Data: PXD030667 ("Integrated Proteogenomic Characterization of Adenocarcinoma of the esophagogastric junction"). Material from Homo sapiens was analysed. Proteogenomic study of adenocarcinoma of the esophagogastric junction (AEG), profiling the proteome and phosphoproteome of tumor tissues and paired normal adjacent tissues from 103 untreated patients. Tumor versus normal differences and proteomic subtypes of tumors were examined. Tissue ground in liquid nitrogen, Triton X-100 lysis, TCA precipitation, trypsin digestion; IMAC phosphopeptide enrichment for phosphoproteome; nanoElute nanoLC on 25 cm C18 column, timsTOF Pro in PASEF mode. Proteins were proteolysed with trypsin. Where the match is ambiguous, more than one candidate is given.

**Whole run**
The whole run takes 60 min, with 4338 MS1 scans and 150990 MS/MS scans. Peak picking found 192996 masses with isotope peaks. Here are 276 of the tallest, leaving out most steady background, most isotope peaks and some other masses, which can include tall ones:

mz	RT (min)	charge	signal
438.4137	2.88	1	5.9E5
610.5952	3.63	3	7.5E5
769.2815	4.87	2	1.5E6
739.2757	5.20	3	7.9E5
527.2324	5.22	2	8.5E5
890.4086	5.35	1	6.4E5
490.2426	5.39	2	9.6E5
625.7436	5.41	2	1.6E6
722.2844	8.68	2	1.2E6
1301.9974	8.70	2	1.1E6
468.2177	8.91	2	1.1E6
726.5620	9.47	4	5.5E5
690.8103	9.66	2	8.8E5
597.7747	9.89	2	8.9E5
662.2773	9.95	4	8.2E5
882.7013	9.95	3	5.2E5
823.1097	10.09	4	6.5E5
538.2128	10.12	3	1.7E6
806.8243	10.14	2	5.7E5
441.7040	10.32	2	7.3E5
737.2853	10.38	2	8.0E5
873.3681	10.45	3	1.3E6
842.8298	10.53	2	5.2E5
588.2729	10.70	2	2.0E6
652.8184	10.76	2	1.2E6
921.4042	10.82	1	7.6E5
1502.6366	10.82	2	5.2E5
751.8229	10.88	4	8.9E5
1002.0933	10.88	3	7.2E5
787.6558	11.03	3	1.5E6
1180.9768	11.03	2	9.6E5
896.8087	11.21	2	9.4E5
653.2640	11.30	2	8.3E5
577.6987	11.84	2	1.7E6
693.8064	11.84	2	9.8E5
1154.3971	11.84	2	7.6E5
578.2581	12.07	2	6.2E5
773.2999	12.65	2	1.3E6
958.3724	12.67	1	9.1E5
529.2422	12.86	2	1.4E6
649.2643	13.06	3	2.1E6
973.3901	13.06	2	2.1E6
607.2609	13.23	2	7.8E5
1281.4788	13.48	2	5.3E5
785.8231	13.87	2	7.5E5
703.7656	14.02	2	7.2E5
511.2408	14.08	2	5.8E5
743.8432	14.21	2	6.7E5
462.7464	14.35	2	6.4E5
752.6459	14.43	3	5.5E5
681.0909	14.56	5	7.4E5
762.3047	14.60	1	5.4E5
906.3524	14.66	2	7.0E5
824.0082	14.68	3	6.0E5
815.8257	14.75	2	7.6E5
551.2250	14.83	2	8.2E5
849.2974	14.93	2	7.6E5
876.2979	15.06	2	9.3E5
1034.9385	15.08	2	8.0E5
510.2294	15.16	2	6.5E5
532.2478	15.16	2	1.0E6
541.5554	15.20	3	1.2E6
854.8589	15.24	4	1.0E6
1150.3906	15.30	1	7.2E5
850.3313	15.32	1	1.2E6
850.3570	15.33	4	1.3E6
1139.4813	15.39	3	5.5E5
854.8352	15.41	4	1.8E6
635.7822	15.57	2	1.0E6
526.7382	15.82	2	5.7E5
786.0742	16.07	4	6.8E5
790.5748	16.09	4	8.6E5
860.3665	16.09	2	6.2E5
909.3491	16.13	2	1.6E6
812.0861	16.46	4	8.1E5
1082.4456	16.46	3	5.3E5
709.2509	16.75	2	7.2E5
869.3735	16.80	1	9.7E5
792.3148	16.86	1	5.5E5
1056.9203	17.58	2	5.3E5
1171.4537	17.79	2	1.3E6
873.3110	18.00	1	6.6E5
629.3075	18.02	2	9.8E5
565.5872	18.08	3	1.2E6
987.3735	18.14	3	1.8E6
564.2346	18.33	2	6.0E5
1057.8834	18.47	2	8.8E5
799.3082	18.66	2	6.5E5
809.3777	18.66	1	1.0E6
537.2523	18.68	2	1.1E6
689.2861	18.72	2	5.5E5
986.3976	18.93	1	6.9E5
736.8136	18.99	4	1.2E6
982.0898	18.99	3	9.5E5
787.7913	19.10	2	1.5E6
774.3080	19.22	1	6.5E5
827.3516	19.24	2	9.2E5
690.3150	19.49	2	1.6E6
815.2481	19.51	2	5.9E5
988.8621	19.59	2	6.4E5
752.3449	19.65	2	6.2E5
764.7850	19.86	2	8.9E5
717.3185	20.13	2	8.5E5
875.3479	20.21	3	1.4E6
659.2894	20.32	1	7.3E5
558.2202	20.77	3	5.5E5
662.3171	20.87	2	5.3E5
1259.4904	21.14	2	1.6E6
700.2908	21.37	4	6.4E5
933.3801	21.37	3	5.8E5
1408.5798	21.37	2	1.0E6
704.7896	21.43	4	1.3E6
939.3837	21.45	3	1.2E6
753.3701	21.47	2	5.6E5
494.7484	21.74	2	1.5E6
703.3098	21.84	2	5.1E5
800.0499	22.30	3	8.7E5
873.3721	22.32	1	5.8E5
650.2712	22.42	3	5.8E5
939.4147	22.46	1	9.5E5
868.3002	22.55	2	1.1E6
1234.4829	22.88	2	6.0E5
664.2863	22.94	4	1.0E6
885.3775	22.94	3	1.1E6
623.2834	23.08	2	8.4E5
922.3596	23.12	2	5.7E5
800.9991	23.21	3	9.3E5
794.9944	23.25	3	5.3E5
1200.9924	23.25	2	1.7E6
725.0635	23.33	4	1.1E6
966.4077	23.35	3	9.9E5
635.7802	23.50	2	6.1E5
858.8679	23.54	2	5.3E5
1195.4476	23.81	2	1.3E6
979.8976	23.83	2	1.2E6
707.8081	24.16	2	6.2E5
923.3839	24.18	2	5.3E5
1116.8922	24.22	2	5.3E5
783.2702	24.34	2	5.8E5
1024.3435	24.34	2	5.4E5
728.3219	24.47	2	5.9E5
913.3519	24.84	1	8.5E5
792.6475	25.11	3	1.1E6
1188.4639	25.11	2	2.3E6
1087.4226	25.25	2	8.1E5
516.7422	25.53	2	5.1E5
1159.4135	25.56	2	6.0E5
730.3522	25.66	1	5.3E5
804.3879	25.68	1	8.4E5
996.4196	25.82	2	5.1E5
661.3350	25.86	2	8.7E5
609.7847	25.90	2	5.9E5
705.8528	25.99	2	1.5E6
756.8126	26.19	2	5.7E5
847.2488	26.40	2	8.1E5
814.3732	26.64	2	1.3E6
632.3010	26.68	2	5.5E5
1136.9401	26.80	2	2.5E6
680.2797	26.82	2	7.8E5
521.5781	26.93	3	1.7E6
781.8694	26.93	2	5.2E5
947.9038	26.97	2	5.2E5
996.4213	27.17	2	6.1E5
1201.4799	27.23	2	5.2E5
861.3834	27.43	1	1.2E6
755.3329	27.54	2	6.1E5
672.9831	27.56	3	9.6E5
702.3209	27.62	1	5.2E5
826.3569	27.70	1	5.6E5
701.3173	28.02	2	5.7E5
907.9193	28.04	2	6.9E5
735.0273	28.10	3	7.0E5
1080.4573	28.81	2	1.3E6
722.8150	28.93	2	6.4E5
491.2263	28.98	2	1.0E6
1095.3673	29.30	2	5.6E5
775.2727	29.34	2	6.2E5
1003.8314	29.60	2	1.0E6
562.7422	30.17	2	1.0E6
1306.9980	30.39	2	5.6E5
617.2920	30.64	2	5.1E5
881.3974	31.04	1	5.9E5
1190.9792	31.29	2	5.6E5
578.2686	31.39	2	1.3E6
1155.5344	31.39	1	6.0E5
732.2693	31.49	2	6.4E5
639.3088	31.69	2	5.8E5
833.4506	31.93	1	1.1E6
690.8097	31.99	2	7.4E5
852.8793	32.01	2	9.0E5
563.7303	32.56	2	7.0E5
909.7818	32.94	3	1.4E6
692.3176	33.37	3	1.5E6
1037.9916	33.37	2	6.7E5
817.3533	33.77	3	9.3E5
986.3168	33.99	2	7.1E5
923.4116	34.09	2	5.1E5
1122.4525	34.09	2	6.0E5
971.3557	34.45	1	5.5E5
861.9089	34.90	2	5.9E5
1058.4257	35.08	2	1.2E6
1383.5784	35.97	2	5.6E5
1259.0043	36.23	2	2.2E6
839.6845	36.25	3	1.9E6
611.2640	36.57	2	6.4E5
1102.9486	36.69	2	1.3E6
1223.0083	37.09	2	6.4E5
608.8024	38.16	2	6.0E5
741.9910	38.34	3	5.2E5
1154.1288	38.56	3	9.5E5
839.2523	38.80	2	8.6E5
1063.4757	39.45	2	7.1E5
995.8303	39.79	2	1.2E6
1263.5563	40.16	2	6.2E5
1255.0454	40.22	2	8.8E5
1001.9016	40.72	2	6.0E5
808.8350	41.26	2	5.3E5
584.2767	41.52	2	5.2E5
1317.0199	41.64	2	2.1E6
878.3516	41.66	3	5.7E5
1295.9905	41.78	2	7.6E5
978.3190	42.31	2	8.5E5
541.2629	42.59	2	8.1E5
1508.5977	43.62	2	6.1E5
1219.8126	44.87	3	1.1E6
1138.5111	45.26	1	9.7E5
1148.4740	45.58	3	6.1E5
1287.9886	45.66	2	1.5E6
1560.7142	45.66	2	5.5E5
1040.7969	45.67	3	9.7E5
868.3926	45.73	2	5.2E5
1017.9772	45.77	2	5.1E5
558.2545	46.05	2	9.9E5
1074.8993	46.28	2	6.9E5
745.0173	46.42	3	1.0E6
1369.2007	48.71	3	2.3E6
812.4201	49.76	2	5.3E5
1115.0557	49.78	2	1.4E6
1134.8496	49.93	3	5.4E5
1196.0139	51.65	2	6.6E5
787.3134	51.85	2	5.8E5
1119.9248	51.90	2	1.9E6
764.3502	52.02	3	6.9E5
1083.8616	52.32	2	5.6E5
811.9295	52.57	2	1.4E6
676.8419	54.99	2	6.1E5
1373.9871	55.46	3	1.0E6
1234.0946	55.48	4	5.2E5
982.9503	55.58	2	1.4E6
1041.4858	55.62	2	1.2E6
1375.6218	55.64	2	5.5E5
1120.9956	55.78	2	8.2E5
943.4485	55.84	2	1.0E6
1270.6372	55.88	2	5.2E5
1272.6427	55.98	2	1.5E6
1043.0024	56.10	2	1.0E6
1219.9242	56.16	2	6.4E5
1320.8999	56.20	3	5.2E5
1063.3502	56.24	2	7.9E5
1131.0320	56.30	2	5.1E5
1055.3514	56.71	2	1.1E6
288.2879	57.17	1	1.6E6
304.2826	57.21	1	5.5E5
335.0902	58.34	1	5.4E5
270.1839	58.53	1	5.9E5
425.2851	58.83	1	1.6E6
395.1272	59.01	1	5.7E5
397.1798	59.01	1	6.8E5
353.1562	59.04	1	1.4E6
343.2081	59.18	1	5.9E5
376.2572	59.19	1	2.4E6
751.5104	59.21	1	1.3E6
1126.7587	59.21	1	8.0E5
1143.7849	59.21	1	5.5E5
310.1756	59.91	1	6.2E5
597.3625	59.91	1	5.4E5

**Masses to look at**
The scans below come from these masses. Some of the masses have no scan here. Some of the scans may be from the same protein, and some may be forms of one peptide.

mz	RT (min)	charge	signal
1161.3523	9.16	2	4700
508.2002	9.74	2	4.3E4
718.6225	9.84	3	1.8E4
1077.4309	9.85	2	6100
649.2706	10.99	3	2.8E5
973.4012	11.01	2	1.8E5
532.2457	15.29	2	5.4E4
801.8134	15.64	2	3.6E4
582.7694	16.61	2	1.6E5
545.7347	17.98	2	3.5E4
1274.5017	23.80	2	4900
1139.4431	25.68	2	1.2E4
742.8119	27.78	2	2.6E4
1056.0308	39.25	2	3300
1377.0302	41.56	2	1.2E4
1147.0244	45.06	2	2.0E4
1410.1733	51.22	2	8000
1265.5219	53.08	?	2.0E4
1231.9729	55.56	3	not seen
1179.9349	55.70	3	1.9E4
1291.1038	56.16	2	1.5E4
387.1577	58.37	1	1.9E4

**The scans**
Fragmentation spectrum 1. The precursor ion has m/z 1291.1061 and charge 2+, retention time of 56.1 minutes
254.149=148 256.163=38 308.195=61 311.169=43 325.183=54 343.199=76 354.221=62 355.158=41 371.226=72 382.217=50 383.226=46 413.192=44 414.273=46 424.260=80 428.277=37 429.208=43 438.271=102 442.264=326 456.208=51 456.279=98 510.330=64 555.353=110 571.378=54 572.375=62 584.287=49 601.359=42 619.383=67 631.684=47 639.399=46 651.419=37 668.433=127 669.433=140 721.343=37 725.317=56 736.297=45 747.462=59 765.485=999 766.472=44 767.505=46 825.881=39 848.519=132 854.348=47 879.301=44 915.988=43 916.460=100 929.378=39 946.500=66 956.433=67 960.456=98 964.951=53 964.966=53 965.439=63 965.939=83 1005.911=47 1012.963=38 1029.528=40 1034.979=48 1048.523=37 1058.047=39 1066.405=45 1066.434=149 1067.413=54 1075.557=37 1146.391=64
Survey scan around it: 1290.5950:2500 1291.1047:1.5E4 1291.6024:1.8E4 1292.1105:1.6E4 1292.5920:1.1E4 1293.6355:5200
Top hit: ASLVALPEQTAS(+79.97)EEET(+79.97)PPPLLTK
Conf.: 60%
Runners-up: ASLVALPEQT(+79.97)ASEEET(+79.97)PPPLLTK 30%
The fragments leave the site open.
Peak assignments (best match): 571.378 -> y5, 668.433 -> y6, 765.485 -> y7, 946.500 -> y8, 1075.557 -> y9, 371.226 -> b4, 442.264 -> b5, 555.353 -> b6, 747.462 -> y7-H2O, 848.519 -> y8-H3PO4, 964.951 -> y17-H3PO4++, 254.149 -> b3-H2O, 424.260 -> b5-H2O, 414.273 -> a5, 308.195 -> int(PPL), 355.158 -> int(PEQ), 456.208 -> int(PEQT), 619.383 -> int(PPPLLT)

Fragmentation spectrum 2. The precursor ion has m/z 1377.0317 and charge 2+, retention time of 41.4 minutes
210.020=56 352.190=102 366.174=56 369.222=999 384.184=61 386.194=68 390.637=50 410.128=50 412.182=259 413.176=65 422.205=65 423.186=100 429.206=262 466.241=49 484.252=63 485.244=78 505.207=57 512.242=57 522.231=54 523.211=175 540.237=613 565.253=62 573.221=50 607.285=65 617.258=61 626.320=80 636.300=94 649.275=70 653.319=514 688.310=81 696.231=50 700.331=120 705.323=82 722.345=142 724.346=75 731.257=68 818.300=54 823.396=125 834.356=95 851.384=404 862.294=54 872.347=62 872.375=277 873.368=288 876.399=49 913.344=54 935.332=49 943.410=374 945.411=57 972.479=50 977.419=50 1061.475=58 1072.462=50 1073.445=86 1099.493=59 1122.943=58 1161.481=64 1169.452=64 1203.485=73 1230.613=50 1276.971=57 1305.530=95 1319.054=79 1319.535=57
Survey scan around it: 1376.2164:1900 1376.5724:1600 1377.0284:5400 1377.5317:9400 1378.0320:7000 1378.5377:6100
Top hit: none found

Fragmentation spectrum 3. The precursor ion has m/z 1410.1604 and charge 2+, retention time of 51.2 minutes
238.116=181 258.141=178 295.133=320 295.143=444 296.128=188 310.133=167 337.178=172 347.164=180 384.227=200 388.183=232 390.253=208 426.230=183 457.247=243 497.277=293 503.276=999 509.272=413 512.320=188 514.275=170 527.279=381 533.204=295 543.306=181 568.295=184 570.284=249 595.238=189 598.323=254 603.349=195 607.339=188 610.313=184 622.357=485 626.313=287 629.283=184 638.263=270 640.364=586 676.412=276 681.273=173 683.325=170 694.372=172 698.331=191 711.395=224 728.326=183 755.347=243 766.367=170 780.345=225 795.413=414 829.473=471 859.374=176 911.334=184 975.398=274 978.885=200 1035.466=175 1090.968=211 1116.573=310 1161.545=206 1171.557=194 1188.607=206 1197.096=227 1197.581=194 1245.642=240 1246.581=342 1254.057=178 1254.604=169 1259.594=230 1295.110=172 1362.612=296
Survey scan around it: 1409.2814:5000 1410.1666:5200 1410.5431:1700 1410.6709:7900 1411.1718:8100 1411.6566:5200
Top hit: TINPTIAEGPSPTS(+79.97)EGASEANLVDLQK
Conf.: 35%
Runners-up: TINPTIAEGPS(+79.97)PTSEGASEANLVDLQK 15%; TINPTIAEGPSPTSEGAS(+79.97)EANLVDLQK 10%; TINPTIAEGPSPT(+79.97)SEGASEANLVDLQK 5%
The fragments leave the site open.
Peak assignments (best match): 503.276 -> y4, 829.473 -> y7, 1116.573 -> y10, 426.230 -> b4, 527.279 -> b5, 640.364 -> b6, 711.395 -> b7, 258.141 -> y2-NH3, 1197.096 -> y24-H3PO4++, 509.272 -> b5-H2O, 622.357 -> b6-H2O, 694.372 -> b7-NH3, 1161.545 -> b12-NH3

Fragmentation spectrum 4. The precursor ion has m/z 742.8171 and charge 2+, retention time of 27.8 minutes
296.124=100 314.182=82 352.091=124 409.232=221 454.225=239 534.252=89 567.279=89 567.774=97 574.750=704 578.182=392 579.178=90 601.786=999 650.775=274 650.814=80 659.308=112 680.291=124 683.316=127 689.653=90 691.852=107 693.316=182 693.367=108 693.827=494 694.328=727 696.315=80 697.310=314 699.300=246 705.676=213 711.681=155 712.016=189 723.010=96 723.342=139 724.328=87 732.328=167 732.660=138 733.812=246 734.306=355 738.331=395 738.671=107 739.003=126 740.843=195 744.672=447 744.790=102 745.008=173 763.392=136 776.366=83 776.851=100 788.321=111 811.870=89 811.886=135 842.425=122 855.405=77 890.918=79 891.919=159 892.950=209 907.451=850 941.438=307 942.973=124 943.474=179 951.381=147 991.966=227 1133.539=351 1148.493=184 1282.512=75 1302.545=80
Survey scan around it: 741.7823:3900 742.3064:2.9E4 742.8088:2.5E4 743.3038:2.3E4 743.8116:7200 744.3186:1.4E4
Top hit: SPS(+79.97)PEPIYNSEGK
Conf.: 98%
Peak assignments: 534.252 -> y5, 697.310 -> y6, 907.451 -> y8, 454.225 -> y8++, 1133.539 -> y10, 567.279 -> y10++, 650.775 -> y11++, 699.300 -> y12++, 352.091 -> b3, 578.182 -> b5, 788.321 -> b7, 951.381 -> b8, 680.291 -> y6-NH3, 1282.512 -> y11-H2O, 601.786 -> y11-H3PO4++, 693.827 -> prec-H3PO4++, 733.812 -> prec-H2O++, 734.306 -> prec-NH3++, 694.328 -> prec-H3PO4++ 13C

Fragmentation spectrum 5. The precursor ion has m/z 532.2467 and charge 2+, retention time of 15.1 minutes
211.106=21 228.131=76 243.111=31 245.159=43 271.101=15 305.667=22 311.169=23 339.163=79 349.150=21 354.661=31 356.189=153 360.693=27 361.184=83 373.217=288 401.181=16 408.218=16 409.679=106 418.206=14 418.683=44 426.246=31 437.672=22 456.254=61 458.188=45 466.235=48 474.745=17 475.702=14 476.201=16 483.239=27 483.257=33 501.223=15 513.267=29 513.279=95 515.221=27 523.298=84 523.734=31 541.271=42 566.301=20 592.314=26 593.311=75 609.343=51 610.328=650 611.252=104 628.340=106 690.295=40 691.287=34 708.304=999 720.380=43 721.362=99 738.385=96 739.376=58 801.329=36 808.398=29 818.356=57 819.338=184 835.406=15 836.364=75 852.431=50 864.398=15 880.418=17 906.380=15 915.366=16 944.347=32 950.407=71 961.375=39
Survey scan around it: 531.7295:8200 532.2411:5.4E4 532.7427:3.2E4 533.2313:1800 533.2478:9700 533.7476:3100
Top hit: LNQPGT(+79.97)PTR
Conf.: 99%
Peak assignments: 373.217 -> y3, 611.252 -> y5, 708.304 -> y6, 354.661 -> y6++, 836.364 -> y7, 418.683 -> y7++, 950.407 -> y8, 475.702 -> y8++, 228.131 -> b2, 356.189 -> b3, 691.287 -> b6, 456.254 -> y4-H3PO4, 513.279 -> y5-H3PO4, 610.328 -> y6-H3PO4, 690.295 -> y6-H2O, 305.667 -> y6-H3PO4++, 738.385 -> y7-H3PO4, 818.356 -> y7-H2O, 819.338 -> y7-NH3, 409.679 -> y7-H2O++, 852.431 -> y8-H3PO4, 211.106 -> b2-NH3, 339.163 -> b3-NH3, 593.311 -> b6-H3PO4, 483.257 -> prec-H3PO4++, 523.734 -> prec-NH3++, 476.201 -> y8++ 13C

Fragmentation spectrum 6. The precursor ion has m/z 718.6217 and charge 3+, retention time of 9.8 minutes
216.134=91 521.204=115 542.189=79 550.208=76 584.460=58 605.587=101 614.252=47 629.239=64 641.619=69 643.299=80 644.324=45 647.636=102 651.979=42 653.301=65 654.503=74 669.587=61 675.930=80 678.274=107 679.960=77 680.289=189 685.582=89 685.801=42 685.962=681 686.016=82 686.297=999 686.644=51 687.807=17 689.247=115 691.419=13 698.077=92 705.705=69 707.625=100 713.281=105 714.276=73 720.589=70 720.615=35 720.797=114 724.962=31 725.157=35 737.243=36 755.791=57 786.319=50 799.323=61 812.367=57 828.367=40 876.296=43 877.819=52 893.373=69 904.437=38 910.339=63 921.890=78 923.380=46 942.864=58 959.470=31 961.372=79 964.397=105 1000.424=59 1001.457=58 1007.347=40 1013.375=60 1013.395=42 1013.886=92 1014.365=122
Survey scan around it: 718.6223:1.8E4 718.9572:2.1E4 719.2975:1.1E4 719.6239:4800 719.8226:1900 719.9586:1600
Top hit: KSSS(+79.97)ISEEKGDS(+79.97)DDEKPR
Conf.: 40%
Runners-up: KSS(+79.97)SISEEKGDS(+79.97)DDEKPR 35%; KS(+79.97)SSISEEKGDS(+79.97)DDEKPR 10%
The fragments leave the site open.
Peak assignments (best match): 644.324 -> y5, 521.204 -> y8++, 678.274 -> y11++, 786.319 -> y13++, 1013.395 -> y17++, 675.930 -> y17+++, 216.134 -> b2, 799.323 -> b7, 877.819 -> b15++, 1000.424 -> y9-H3PO4, 961.372 -> y16-NH3++, 964.397 -> y17-H3PO4++, 910.339 -> b8-H2O, 689.247 -> b12-H2O++, 685.962 -> prec-H3PO4+++, 686.297 -> prec-H3PO4+++ 13C

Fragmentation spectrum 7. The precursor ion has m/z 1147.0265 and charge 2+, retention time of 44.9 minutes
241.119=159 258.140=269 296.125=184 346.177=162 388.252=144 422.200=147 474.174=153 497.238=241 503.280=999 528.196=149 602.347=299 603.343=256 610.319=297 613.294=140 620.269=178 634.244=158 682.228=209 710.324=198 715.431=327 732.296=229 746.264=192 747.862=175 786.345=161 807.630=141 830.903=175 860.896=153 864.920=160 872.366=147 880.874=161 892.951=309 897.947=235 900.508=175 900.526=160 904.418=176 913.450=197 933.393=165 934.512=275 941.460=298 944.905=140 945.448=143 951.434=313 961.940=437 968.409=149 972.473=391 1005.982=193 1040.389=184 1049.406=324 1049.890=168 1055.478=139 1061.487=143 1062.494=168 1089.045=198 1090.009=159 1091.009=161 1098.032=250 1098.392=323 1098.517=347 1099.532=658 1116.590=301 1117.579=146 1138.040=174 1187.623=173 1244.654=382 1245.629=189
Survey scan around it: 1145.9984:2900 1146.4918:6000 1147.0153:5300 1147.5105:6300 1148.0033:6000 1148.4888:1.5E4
Top hit: IAEGPS(+79.97)PTSEGASEANLVDLQK
Conf.: 60%
Runners-up: IAEGPSPTS(+79.97)EGASEANLVDLQK 20%; IAEGPSPT(+79.97)SEGASEANLVDLQK 15%
The fragments leave the site open.
Peak assignments (best match): 388.252 -> y3, 503.280 -> y4, 602.347 -> y5, 715.431 -> y6, 900.508 -> y8, 1116.590 -> y10, 1187.623 -> y11, 1244.654 -> y12, 961.940 -> y18++, 732.296 -> b7, 1049.406 -> b10, 258.140 -> y2-NH3, 904.418 -> y17-H2O++, 941.460 -> y19-H3PO4++, 1005.982 -> y20-H3PO4++, 951.434 -> b10-H3PO4, 1098.032 -> prec-H3PO4++, 1138.040 -> prec-H2O++

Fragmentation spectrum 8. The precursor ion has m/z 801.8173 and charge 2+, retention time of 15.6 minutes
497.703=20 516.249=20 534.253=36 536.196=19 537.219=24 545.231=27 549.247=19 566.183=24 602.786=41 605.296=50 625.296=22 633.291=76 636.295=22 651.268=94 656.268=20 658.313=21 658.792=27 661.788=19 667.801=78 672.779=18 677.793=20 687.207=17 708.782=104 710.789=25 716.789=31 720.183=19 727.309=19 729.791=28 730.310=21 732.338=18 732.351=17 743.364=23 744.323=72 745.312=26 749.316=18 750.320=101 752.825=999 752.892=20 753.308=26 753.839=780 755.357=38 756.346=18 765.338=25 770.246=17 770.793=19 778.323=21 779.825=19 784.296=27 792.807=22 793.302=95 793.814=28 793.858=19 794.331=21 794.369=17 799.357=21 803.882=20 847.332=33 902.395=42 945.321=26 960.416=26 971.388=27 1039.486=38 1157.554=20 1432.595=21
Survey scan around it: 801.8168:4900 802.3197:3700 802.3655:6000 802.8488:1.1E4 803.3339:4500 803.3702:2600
Top hit: ADDSRIS(+79.97)EDETER
Conf.: 70%
Peak assignments: 534.253 -> y4, 778.323 -> y6, 945.321 -> y7, 651.268 -> y10++, 708.782 -> y11++, 545.231 -> b5, 658.313 -> b6, 516.249 -> y4-H2O, 847.332 -> y7-H3PO4, 960.416 -> y8-H3PO4, 971.388 -> b9-H3PO4, 752.825 -> prec-H3PO4++, 792.807 -> prec-H2O++, 793.302 -> prec-NH3++

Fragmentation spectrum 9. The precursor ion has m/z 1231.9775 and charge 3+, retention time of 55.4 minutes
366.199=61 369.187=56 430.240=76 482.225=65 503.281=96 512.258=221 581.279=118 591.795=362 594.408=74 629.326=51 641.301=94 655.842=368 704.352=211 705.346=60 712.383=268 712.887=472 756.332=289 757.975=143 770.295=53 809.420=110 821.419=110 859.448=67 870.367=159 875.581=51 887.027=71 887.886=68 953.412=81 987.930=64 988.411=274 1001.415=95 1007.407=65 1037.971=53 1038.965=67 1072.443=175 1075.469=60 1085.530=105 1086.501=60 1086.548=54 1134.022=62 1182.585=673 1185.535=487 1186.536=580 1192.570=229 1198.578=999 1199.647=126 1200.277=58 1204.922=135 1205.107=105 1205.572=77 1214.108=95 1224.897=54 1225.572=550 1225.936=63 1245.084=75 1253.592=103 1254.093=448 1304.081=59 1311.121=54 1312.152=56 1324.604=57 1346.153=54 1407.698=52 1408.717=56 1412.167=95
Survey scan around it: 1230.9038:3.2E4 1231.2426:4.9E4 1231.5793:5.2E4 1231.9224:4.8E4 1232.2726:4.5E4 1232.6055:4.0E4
Top hit: RKPVLPALTINPTIAEGPSPTSEGAS(+79.97)EANLVDLQK
Conf.: 40%
Runners-up: RKPVLPALTINPTIAEGPS(+79.97)PTSEGASEANLVDLQK 10%; RKPVLPALTINPTIAEGPSPTS(+79.97)EGASEANLVDLQK 5%
The fragments leave the site open.
Peak assignments (best match): 503.281 -> y4, 1324.604 -> y12, 594.408 -> b5, 875.581 -> b8, 757.975 -> b14++

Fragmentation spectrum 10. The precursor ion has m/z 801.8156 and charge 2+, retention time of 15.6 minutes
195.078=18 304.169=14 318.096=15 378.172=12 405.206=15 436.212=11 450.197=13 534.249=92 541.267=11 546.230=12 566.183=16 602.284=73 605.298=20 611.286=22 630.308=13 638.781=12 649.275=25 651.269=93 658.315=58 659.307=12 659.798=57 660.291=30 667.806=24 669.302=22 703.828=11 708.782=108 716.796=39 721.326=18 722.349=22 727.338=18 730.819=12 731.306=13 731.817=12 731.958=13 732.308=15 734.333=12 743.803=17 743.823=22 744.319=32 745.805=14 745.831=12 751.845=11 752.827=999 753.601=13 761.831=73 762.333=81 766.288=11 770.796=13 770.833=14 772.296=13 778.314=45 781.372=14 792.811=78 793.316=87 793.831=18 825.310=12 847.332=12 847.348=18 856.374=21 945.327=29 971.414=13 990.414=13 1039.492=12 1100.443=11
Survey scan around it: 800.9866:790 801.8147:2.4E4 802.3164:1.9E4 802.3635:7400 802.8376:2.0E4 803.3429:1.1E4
Top hit: ADDSRIS(+79.97)EDETER
Conf.: 98%
Peak assignments: 405.206 -> y3, 534.249 -> y4, 649.275 -> y5, 778.314 -> y6, 651.269 -> y10++, 708.782 -> y11++, 766.288 -> y12++, 658.315 -> b6, 825.310 -> b7, 847.348 -> y7-H3PO4, 602.284 -> y10-H3PO4++, 659.798 -> y11-H3PO4++, 727.338 -> b7-H3PO4, 856.374 -> b8-H3PO4, 1100.443 -> b10-H3PO4, 752.827 -> prec-H3PO4++, 792.811 -> prec-H2O++, 793.316 -> prec-H2O++ 13C

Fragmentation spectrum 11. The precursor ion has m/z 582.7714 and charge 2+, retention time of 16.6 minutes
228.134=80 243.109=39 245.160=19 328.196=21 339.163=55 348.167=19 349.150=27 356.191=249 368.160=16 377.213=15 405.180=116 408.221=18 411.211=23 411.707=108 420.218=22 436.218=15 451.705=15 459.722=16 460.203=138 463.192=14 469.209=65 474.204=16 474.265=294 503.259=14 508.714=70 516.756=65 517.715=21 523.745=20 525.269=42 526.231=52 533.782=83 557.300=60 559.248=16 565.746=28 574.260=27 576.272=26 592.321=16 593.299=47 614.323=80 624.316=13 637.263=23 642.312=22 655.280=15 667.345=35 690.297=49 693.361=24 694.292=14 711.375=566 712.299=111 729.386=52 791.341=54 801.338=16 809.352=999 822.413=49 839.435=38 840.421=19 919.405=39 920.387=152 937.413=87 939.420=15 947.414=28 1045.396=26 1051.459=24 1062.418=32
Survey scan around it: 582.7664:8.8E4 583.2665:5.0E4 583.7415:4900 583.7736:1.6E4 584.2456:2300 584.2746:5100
Against scan 5, the neutral mass is about 101.05 Da heavier. The peaks in common include scan 5's b2 and b3. Moved by the same mass, divided by the ion's charge: that scan's y3 to 474.265 (y4 here), y5 to 712.299 (y6 here), y6 to 809.352 (y7 here), y6++ to 405.180 (y7++ here), y7 to 937.413 (y8 here).
Top hit: LNQPGT(+79.97)PTRT
Conf.: 99%
Peak assignments: 377.213 -> y3, 474.265 -> y4, 655.280 -> y5, 712.299 -> y6, 809.352 -> y7, 405.180 -> y7++, 937.413 -> y8, 469.209 -> y8++, 1051.459 -> y9, 526.231 -> y9++, 228.134 -> b2, 356.191 -> b3, 557.300 -> y5-H3PO4, 637.263 -> y5-H2O, 614.323 -> y6-H3PO4, 694.292 -> y6-H2O, 711.375 -> y7-H3PO4, 791.341 -> y7-H2O, 839.435 -> y8-H3PO4, 919.405 -> y8-H2O, 920.387 -> y8-NH3, 420.218 -> y8-H3PO4++, 460.203 -> y8-H2O++, 517.715 -> y9-NH3++, 339.163 -> b3-NH3, 436.218 -> b4-NH3, 593.299 -> b6-H3PO4, 328.196 -> a3, 533.782 -> prec-H3PO4++, 574.260 -> prec-NH3++, 243.109 -> int(NQ), 690.297 -> int(PGT(+79.97)PTR)

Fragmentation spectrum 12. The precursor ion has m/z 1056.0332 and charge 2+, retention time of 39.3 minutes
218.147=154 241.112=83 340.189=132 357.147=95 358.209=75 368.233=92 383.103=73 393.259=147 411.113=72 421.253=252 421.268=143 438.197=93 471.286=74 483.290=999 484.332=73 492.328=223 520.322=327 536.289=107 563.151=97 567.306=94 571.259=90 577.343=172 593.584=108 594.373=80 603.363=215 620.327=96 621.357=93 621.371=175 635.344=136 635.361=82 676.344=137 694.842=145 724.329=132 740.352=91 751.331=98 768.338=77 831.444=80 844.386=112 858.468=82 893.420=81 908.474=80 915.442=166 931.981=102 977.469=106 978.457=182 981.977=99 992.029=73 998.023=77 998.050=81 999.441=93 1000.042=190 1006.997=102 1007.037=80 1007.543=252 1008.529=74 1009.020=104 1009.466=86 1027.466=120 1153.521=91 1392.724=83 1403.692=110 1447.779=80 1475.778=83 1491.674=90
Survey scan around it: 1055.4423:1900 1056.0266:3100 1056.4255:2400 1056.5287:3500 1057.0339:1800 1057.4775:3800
Top hit: LGLHVTPSNVDQVST(+79.97)PPAAK
Conf.: 60%
Runners-up: LGLHVTPSNVDQVS(+79.97)TPPAAK 25%
The fragments leave the site open.
Peak assignments (best match): 218.147 -> y2, 483.290 -> y5, 751.331 -> y7, 978.457 -> y9, 421.253 -> b4, 520.322 -> b5, 621.371 -> b6, 567.306 -> b11++, 1447.779 -> b14, 1392.724 -> y14-H3PO4, 603.363 -> b6-H2O, 393.259 -> a4, 492.328 -> a5, 1007.037 -> prec-H3PO4++

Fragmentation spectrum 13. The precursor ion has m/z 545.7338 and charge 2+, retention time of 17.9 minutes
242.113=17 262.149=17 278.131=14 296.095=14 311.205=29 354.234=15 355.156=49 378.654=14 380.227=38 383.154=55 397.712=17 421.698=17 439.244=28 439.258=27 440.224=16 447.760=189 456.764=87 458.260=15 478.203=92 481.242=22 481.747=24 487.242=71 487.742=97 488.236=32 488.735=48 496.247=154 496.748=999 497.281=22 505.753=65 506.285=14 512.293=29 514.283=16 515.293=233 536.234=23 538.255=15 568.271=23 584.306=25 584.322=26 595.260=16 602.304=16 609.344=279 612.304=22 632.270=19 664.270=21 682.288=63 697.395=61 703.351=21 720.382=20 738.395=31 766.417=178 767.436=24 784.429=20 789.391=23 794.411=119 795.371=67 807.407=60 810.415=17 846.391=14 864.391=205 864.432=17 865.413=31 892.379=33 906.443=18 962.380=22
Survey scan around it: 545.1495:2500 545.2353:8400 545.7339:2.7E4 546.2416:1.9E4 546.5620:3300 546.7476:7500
Top hit: KS(+79.97)LS(+79.97)PGVSR
Conf.: 99%
Peak assignments: 262.149 -> y2, 515.293 -> y5, 682.288 -> y6, 795.371 -> y7, 962.380 -> y8, 296.095 -> b2, 497.281 -> y5-H2O, 584.306 -> y6-H3PO4, 664.270 -> y6-H2O, 697.395 -> y7-H3PO4, 864.391 -> y8-H3PO4, 311.205 -> b3-H3PO4, 478.203 -> b4-H3PO4, 632.270 -> b6-H3PO4, 496.748 -> prec-H3PO4++

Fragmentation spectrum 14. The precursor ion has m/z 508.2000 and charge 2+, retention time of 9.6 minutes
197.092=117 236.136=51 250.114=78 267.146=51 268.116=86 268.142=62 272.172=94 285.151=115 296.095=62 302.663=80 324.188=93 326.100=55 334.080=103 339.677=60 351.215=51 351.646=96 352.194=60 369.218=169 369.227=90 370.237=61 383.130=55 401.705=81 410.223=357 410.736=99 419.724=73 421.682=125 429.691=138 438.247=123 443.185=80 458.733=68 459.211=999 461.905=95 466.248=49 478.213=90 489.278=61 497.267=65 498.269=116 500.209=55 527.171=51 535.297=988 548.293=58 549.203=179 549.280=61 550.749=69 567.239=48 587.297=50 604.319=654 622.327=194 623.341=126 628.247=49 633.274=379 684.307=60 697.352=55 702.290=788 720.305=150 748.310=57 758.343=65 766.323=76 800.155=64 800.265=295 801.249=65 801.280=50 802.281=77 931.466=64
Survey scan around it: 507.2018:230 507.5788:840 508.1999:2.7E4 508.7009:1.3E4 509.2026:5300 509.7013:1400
Top hit: S(+79.97)KSPS(+79.97)PPR
Conf.: 80%
Runners-up: SKS(+79.97)PS(+79.97)PPR 15%
The fragments leave the site open.
Peak assignments (best match): 272.172 -> y2, 369.227 -> y3, 633.274 -> y5, 720.305 -> y6, 296.095 -> b2, 383.130 -> b3, 351.215 -> y3-H2O, 352.194 -> y3-NH3, 438.247 -> y4-H3PO4, 535.297 -> y5-H3PO4, 622.327 -> y6-H3PO4, 702.290 -> y6-H2O, 351.646 -> y6-H2O++, 285.151 -> b3-H3PO4, 549.203 -> b5-H3PO4, 459.211 -> prec-H3PO4++

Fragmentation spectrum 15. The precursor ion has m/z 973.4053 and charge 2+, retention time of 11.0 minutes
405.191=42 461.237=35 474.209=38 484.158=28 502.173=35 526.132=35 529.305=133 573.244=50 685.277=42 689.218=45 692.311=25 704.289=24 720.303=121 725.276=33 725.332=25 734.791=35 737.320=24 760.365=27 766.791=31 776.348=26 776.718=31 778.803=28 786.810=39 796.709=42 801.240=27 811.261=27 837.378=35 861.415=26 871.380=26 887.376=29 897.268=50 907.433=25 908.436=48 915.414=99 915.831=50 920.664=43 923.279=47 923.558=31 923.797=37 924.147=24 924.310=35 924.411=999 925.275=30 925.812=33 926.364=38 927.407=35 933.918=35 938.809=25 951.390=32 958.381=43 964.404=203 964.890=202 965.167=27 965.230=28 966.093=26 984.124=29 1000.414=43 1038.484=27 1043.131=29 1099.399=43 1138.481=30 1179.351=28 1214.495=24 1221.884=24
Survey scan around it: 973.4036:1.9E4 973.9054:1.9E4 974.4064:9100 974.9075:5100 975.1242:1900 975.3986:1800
Top hit: SSSISEEKGDS(+79.97)DDEKPR
Conf.: 90%
Peak assignments: 529.305 -> y4, 926.364 -> y7, 720.303 -> b7, 1000.414 -> y9-H3PO4, 737.320 -> y13-H3PO4++, 837.378 -> y15-H3PO4++, 573.244 -> b6-H2O, 692.311 -> a7, 924.411 -> prec-H3PO4++, 964.404 -> prec-H2O++, 964.890 -> prec-NH3++

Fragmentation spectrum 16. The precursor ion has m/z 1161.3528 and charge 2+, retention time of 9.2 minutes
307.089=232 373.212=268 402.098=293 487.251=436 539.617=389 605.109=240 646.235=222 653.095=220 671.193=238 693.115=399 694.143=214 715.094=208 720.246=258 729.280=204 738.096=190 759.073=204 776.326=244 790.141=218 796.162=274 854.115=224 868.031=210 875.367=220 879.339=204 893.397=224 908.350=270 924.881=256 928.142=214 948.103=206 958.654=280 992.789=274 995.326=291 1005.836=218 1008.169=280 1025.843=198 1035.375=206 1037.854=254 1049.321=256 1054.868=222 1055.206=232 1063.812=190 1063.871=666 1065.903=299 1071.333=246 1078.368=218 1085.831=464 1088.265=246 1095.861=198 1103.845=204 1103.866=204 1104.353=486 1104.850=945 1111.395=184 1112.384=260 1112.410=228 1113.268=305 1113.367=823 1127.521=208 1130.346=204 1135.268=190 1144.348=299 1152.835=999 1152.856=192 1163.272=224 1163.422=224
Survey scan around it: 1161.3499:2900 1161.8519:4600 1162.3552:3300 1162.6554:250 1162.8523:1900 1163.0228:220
Top hit: unknown

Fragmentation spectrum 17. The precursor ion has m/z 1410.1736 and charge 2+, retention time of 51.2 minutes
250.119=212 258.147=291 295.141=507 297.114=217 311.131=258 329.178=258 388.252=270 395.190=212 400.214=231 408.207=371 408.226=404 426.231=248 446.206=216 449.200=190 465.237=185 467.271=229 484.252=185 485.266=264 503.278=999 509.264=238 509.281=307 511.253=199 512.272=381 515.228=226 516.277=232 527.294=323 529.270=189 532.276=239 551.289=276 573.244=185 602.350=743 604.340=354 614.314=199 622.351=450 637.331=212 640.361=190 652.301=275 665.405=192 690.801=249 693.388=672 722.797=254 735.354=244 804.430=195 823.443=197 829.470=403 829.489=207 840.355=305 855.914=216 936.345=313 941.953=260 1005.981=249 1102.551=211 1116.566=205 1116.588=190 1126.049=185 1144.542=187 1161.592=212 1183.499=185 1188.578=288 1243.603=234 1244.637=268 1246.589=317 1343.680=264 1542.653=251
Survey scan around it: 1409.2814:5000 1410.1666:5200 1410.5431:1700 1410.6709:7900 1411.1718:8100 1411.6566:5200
Top hit: TINPTIAEGPSPTS(+79.97)EGASEANLVDLQK
Conf.: 50%
Runners-up: TINPTIAEGPS(+79.97)PTSEGASEANLVDLQK 25%; TINPTIAEGPSPT(+79.97)SEGASEANLVDLQK 15%
The fragments leave the site open.
Peak assignments (best match): 388.252 -> y3, 503.278 -> y4, 602.350 -> y5, 829.470 -> y7, 1116.588 -> y10, 1244.637 -> y12, 329.178 -> b3, 426.231 -> b4, 640.361 -> b6, 485.266 -> y4-H2O, 1005.981 -> y20-H3PO4++, 509.264 -> b5-H2O, 622.351 -> b6-H2O, 693.388 -> b7-H2O

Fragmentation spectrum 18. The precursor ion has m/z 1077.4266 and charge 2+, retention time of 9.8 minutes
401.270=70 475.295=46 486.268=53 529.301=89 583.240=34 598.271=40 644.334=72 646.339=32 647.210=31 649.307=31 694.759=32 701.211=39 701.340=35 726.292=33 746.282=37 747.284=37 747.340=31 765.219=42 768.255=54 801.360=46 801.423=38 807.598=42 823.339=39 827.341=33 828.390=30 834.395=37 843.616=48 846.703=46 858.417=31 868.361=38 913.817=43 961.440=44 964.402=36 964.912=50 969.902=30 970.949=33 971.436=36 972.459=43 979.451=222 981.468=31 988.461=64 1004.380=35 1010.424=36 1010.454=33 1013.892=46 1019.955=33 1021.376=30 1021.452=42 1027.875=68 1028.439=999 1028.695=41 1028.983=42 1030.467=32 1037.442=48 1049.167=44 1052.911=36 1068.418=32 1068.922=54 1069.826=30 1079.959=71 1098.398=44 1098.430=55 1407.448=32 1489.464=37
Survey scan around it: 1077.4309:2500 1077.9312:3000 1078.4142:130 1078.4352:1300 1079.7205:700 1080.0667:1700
Top hit: KS(+79.97)SSISEEKGDS(+79.97)DDEKPR
Conf.: 30%
Runners-up: KSS(+79.97)SISEEKGDS(+79.97)DDEKPR 25%; KSSS(+79.97)ISEEKGDS(+79.97)DDEKPR 25%; KSSSIS(+79.97)EEKGDS(+79.97)DDEKPR 5%
The fragments leave the site open.
Peak assignments (best match): 529.301 -> y4, 644.334 -> y5, 1098.398 -> y9, 583.240 -> b5, 828.390 -> y7-H3PO4, 964.402 -> y17-H3PO4++, 1004.380 -> y17-H2O++, 701.340 -> b7-H3PO4, 1028.439 -> prec-H3PO4++, 1068.418 -> prec-H2O++, 1068.922 -> prec-NH3++, 964.912 -> y17-H3PO4++ 13C

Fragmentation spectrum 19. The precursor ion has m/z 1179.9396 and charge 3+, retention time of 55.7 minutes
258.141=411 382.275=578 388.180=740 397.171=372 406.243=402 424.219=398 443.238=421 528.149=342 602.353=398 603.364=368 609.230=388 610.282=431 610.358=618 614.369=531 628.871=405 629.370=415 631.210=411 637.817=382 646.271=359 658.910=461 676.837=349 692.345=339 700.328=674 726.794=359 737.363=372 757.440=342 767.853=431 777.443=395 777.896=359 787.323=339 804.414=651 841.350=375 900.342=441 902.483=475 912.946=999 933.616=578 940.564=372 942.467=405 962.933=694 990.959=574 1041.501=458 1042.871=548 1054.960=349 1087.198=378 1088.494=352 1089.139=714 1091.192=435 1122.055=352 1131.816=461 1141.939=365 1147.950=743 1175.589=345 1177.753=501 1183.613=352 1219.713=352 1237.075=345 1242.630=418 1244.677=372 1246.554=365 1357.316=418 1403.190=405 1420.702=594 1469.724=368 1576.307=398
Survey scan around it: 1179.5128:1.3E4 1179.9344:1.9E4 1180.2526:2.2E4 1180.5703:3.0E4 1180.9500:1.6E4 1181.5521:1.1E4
Top hit: KPVLPALTINPTIAEGPSPTSEGAS(+79.97)EANLVDLQK
Conf.: 35%
Runners-up: KPVLPALTINPTIAEGPS(+79.97)PTSEGASEANLVDLQK 10%; KPVLPALTINPTIAEGPSPTS(+79.97)EGASEANLVDLQK 5%
The fragments leave the site open.
Peak assignments (best match): 602.353 -> y5, 1054.960 -> y20++, 933.616 -> b9, 258.141 -> y2-NH3, 406.243 -> y7-H2O++, 912.946 -> y18-H3PO4++, 1041.501 -> y21-H3PO4++, 1237.075 -> y24-H2O++, 614.369 -> b12-H2O++, 1403.190 -> b28-H2O++

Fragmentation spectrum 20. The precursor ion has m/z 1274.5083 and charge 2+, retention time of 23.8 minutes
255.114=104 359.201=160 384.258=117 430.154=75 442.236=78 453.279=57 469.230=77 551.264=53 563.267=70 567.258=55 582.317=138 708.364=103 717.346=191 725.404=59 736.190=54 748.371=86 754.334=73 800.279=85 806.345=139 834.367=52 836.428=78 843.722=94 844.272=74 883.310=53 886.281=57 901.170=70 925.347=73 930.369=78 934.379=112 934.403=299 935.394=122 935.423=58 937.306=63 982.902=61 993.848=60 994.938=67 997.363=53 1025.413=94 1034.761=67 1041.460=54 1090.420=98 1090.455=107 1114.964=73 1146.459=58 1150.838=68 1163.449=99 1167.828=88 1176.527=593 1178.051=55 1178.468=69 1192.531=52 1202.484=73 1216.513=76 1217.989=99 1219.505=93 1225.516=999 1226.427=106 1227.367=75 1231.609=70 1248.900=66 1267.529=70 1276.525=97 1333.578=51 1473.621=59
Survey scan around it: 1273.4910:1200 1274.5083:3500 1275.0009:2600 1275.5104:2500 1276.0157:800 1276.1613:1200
Top hit: AAKLS(+79.97)EGS(+79.97)QPAEEEEDQETPSR
Conf.: 90%
Peak assignments: 359.201 -> y3, 717.346 -> y6, 1090.455 -> y9, 1219.505 -> y10, 384.258 -> b4, 551.264 -> b5, 442.236 -> y4-H2O, 1202.484 -> y10-NH3, 1090.420 -> y19-H3PO4++, 453.279 -> b5-H3PO4, 582.317 -> b6-H3PO4, 806.345 -> b8-H3PO4, 934.403 -> b9-H3PO4, 1225.516 -> prec-H3PO4++

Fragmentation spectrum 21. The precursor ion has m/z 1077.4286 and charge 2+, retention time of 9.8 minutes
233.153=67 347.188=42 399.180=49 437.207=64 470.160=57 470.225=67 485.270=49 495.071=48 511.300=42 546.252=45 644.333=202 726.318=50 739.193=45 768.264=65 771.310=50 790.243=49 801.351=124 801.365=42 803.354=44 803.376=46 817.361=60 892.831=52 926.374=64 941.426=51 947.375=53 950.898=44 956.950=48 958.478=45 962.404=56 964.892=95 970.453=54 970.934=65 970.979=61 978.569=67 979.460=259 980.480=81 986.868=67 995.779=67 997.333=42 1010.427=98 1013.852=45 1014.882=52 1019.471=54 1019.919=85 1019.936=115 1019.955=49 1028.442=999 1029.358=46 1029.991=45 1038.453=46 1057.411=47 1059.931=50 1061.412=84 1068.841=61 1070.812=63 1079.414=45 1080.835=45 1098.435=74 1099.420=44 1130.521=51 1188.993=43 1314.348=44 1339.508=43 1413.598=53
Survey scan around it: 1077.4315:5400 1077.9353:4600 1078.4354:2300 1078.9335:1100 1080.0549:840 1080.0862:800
Top hit: KSSS(+79.97)ISEEKGDS(+79.97)DDEKPR
Conf.: 25%
Runners-up: KS(+79.97)SSISEEKGDS(+79.97)DDEKPR 25%; KSS(+79.97)SISEEKGDS(+79.97)DDEKPR 20%; KSSSIS(+79.97)EEKGDS(+79.97)DDEKPR 10%
The fragments leave the site open.
Peak assignments (best match): 644.333 -> y5, 926.374 -> y7, 470.160 -> b4, 511.300 -> y4-H2O, 485.270 -> b5-H3PO4, 958.478 -> b9-H3PO4, 1038.453 -> b9-H2O, 1130.521 -> b11-H3PO4, 1028.442 -> prec-H3PO4++, 470.225 -> int(DEKP)

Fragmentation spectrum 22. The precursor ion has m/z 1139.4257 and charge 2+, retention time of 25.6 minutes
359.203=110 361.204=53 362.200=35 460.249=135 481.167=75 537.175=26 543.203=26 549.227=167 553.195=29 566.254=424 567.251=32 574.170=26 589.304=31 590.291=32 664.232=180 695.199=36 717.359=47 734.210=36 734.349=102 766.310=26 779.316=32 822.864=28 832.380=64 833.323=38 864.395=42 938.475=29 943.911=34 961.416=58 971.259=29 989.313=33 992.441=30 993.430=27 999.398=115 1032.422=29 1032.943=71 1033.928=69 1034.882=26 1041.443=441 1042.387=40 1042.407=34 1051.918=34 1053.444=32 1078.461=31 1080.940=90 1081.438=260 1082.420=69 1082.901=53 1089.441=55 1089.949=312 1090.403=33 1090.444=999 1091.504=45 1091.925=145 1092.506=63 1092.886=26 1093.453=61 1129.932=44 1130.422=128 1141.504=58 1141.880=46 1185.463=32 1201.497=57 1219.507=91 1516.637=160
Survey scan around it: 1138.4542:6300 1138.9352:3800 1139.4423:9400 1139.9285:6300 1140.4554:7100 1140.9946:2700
Against scan 20, the neutral mass is about 270.17 Da lighter. Recurring here: scan 20's y3, y6, y9 and y10.
Top hit: LS(+79.97)EGS(+79.97)QPAEEEEDQETPSR
Conf.: 99%
Peak assignments: 359.203 -> y3, 460.249 -> y4, 589.304 -> y5, 717.359 -> y6, 832.380 -> y7, 961.416 -> y8, 1090.444 -> y9, 1219.507 -> y10, 1516.637 -> y13, 822.864 -> y14++, 999.398 -> y17++, 1082.901 -> y18++, 1201.497 -> y10-H2O, 664.232 -> b6-H3PO4, 1090.403 -> b10-H3PO4, 1130.422 -> prec-H2O++

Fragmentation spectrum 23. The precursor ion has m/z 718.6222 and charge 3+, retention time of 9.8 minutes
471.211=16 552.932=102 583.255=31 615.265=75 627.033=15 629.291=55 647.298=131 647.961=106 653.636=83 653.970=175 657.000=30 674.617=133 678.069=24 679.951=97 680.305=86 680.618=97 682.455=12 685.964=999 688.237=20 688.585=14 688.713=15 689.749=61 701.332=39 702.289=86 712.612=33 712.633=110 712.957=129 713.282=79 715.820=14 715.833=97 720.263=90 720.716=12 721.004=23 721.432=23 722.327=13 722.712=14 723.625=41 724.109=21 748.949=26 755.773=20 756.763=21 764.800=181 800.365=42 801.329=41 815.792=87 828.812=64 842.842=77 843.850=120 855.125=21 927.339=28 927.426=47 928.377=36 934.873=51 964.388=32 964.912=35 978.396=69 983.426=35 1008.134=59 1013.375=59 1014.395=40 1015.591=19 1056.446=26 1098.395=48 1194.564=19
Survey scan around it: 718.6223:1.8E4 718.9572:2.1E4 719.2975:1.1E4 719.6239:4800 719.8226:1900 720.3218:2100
Top hit: KSSS(+79.97)ISEEKGDS(+79.97)DDEKPR
Conf.: 40%
Runners-up: KS(+79.97)SSISEEKGDS(+79.97)DDEKPR 30%; KSS(+79.97)SISEEKGDS(+79.97)DDEKPR 15%; KSSSIS(+79.97)EEKGDS(+79.97)DDEKPR 5%
The fragments leave the site open.
Peak assignments (best match): 1098.395 -> y9, 842.842 -> y14++, 1013.375 -> y17++, 583.255 -> b5, 928.377 -> b8, 1056.446 -> b9, 755.773 -> b13++, 629.291 -> y11-H3PO4++, 964.388 -> y17-H3PO4++, 701.332 -> b7-H3PO4, 689.749 -> b12-NH3++, 828.812 -> b15-H3PO4++, 685.964 -> prec-H3PO4+++, 712.633 -> prec-H2O+++, 712.957 -> prec-NH3+++

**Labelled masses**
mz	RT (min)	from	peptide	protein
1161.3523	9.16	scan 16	unassigned	-
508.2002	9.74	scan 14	S(+79.97)KSPS(+79.97)PPR (site uncertain)	ACIN1
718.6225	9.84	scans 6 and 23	KSSS(+79.97)ISEEKGDS(+79.97)DDEKPR (site uncertain)	ACIN1
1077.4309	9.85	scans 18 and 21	KS(+79.97)SSISEEKGDS(+79.97)DDEKPR (site uncertain)	ACIN1
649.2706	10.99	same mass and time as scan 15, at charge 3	SSSISEEKGDS(+79.97)DDEKPR	ACIN1
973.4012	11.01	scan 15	SSSISEEKGDS(+79.97)DDEKPR	ACIN1
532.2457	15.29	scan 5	LNQPGT(+79.97)PTR	MAP2K2
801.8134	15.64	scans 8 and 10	ADDSRIS(+79.97)EDETER	ACIN1
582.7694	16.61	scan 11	LNQPGT(+79.97)PTRT	MAP2K2
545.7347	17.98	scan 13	KS(+79.97)LS(+79.97)PGVSR	ACIN1
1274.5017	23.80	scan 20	AAKLS(+79.97)EGS(+79.97)QPAEEEEDQETPSR	ACIN1
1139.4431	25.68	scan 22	LS(+79.97)EGS(+79.97)QPAEEEEDQETPSR	ACIN1
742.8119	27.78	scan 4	SPS(+79.97)PEPIYNSEGK	SF1 (or a close relative)
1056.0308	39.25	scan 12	LGLHVTPSNVDQVST(+79.97)PPAAK (site uncertain)	BAZ1A
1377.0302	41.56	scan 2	unassigned	-
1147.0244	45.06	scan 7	IAEGPS(+79.97)PTSEGASEANLVDLQK (site uncertain)	MAP2K2
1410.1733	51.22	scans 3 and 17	TINPTIAEGPSPTS(+79.97)EGASEANLVDLQK (site uncertain)	MAP2K2
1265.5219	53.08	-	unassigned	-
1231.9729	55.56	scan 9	RKPVLPALTINPTIAEGPSPTSEGAS(+79.97)EANLVDLQK (only a guess)	MAP2K2, if the peptide is right
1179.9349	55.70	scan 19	KPVLPALTINPTIAEGPSPTSEGAS(+79.97)EANLVDLQK (only a guess)	MAP2K2, if the peptide is right
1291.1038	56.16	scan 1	ASLVALPEQTAS(+79.97)EEET(+79.97)PPPLLTK (site uncertain)	ACIN1
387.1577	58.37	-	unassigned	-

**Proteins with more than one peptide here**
- Scans 1, 6, 10, 13, 14, 15, 18, 20, 21, 22 and 23: 8 peptides of Apoptotic chromatin condensation inducer in the nucleus (ACIN1, Q9UKV3). These scans cover residues 205-222, 236-257, 384-391, 399-421, 654-662 and 892-904 of its 1341 residues. Scan 8 may belong here too.
- Scans 5, 7, 11 and 17: 4 peptides of Dual specificity mitogen-activated protein kinase kinase 2 (MAP2K2, P36507). These scans cover residues 13-39 and 389-398 of its 400 residues. Scans 3, 9 and 19 may belong here too.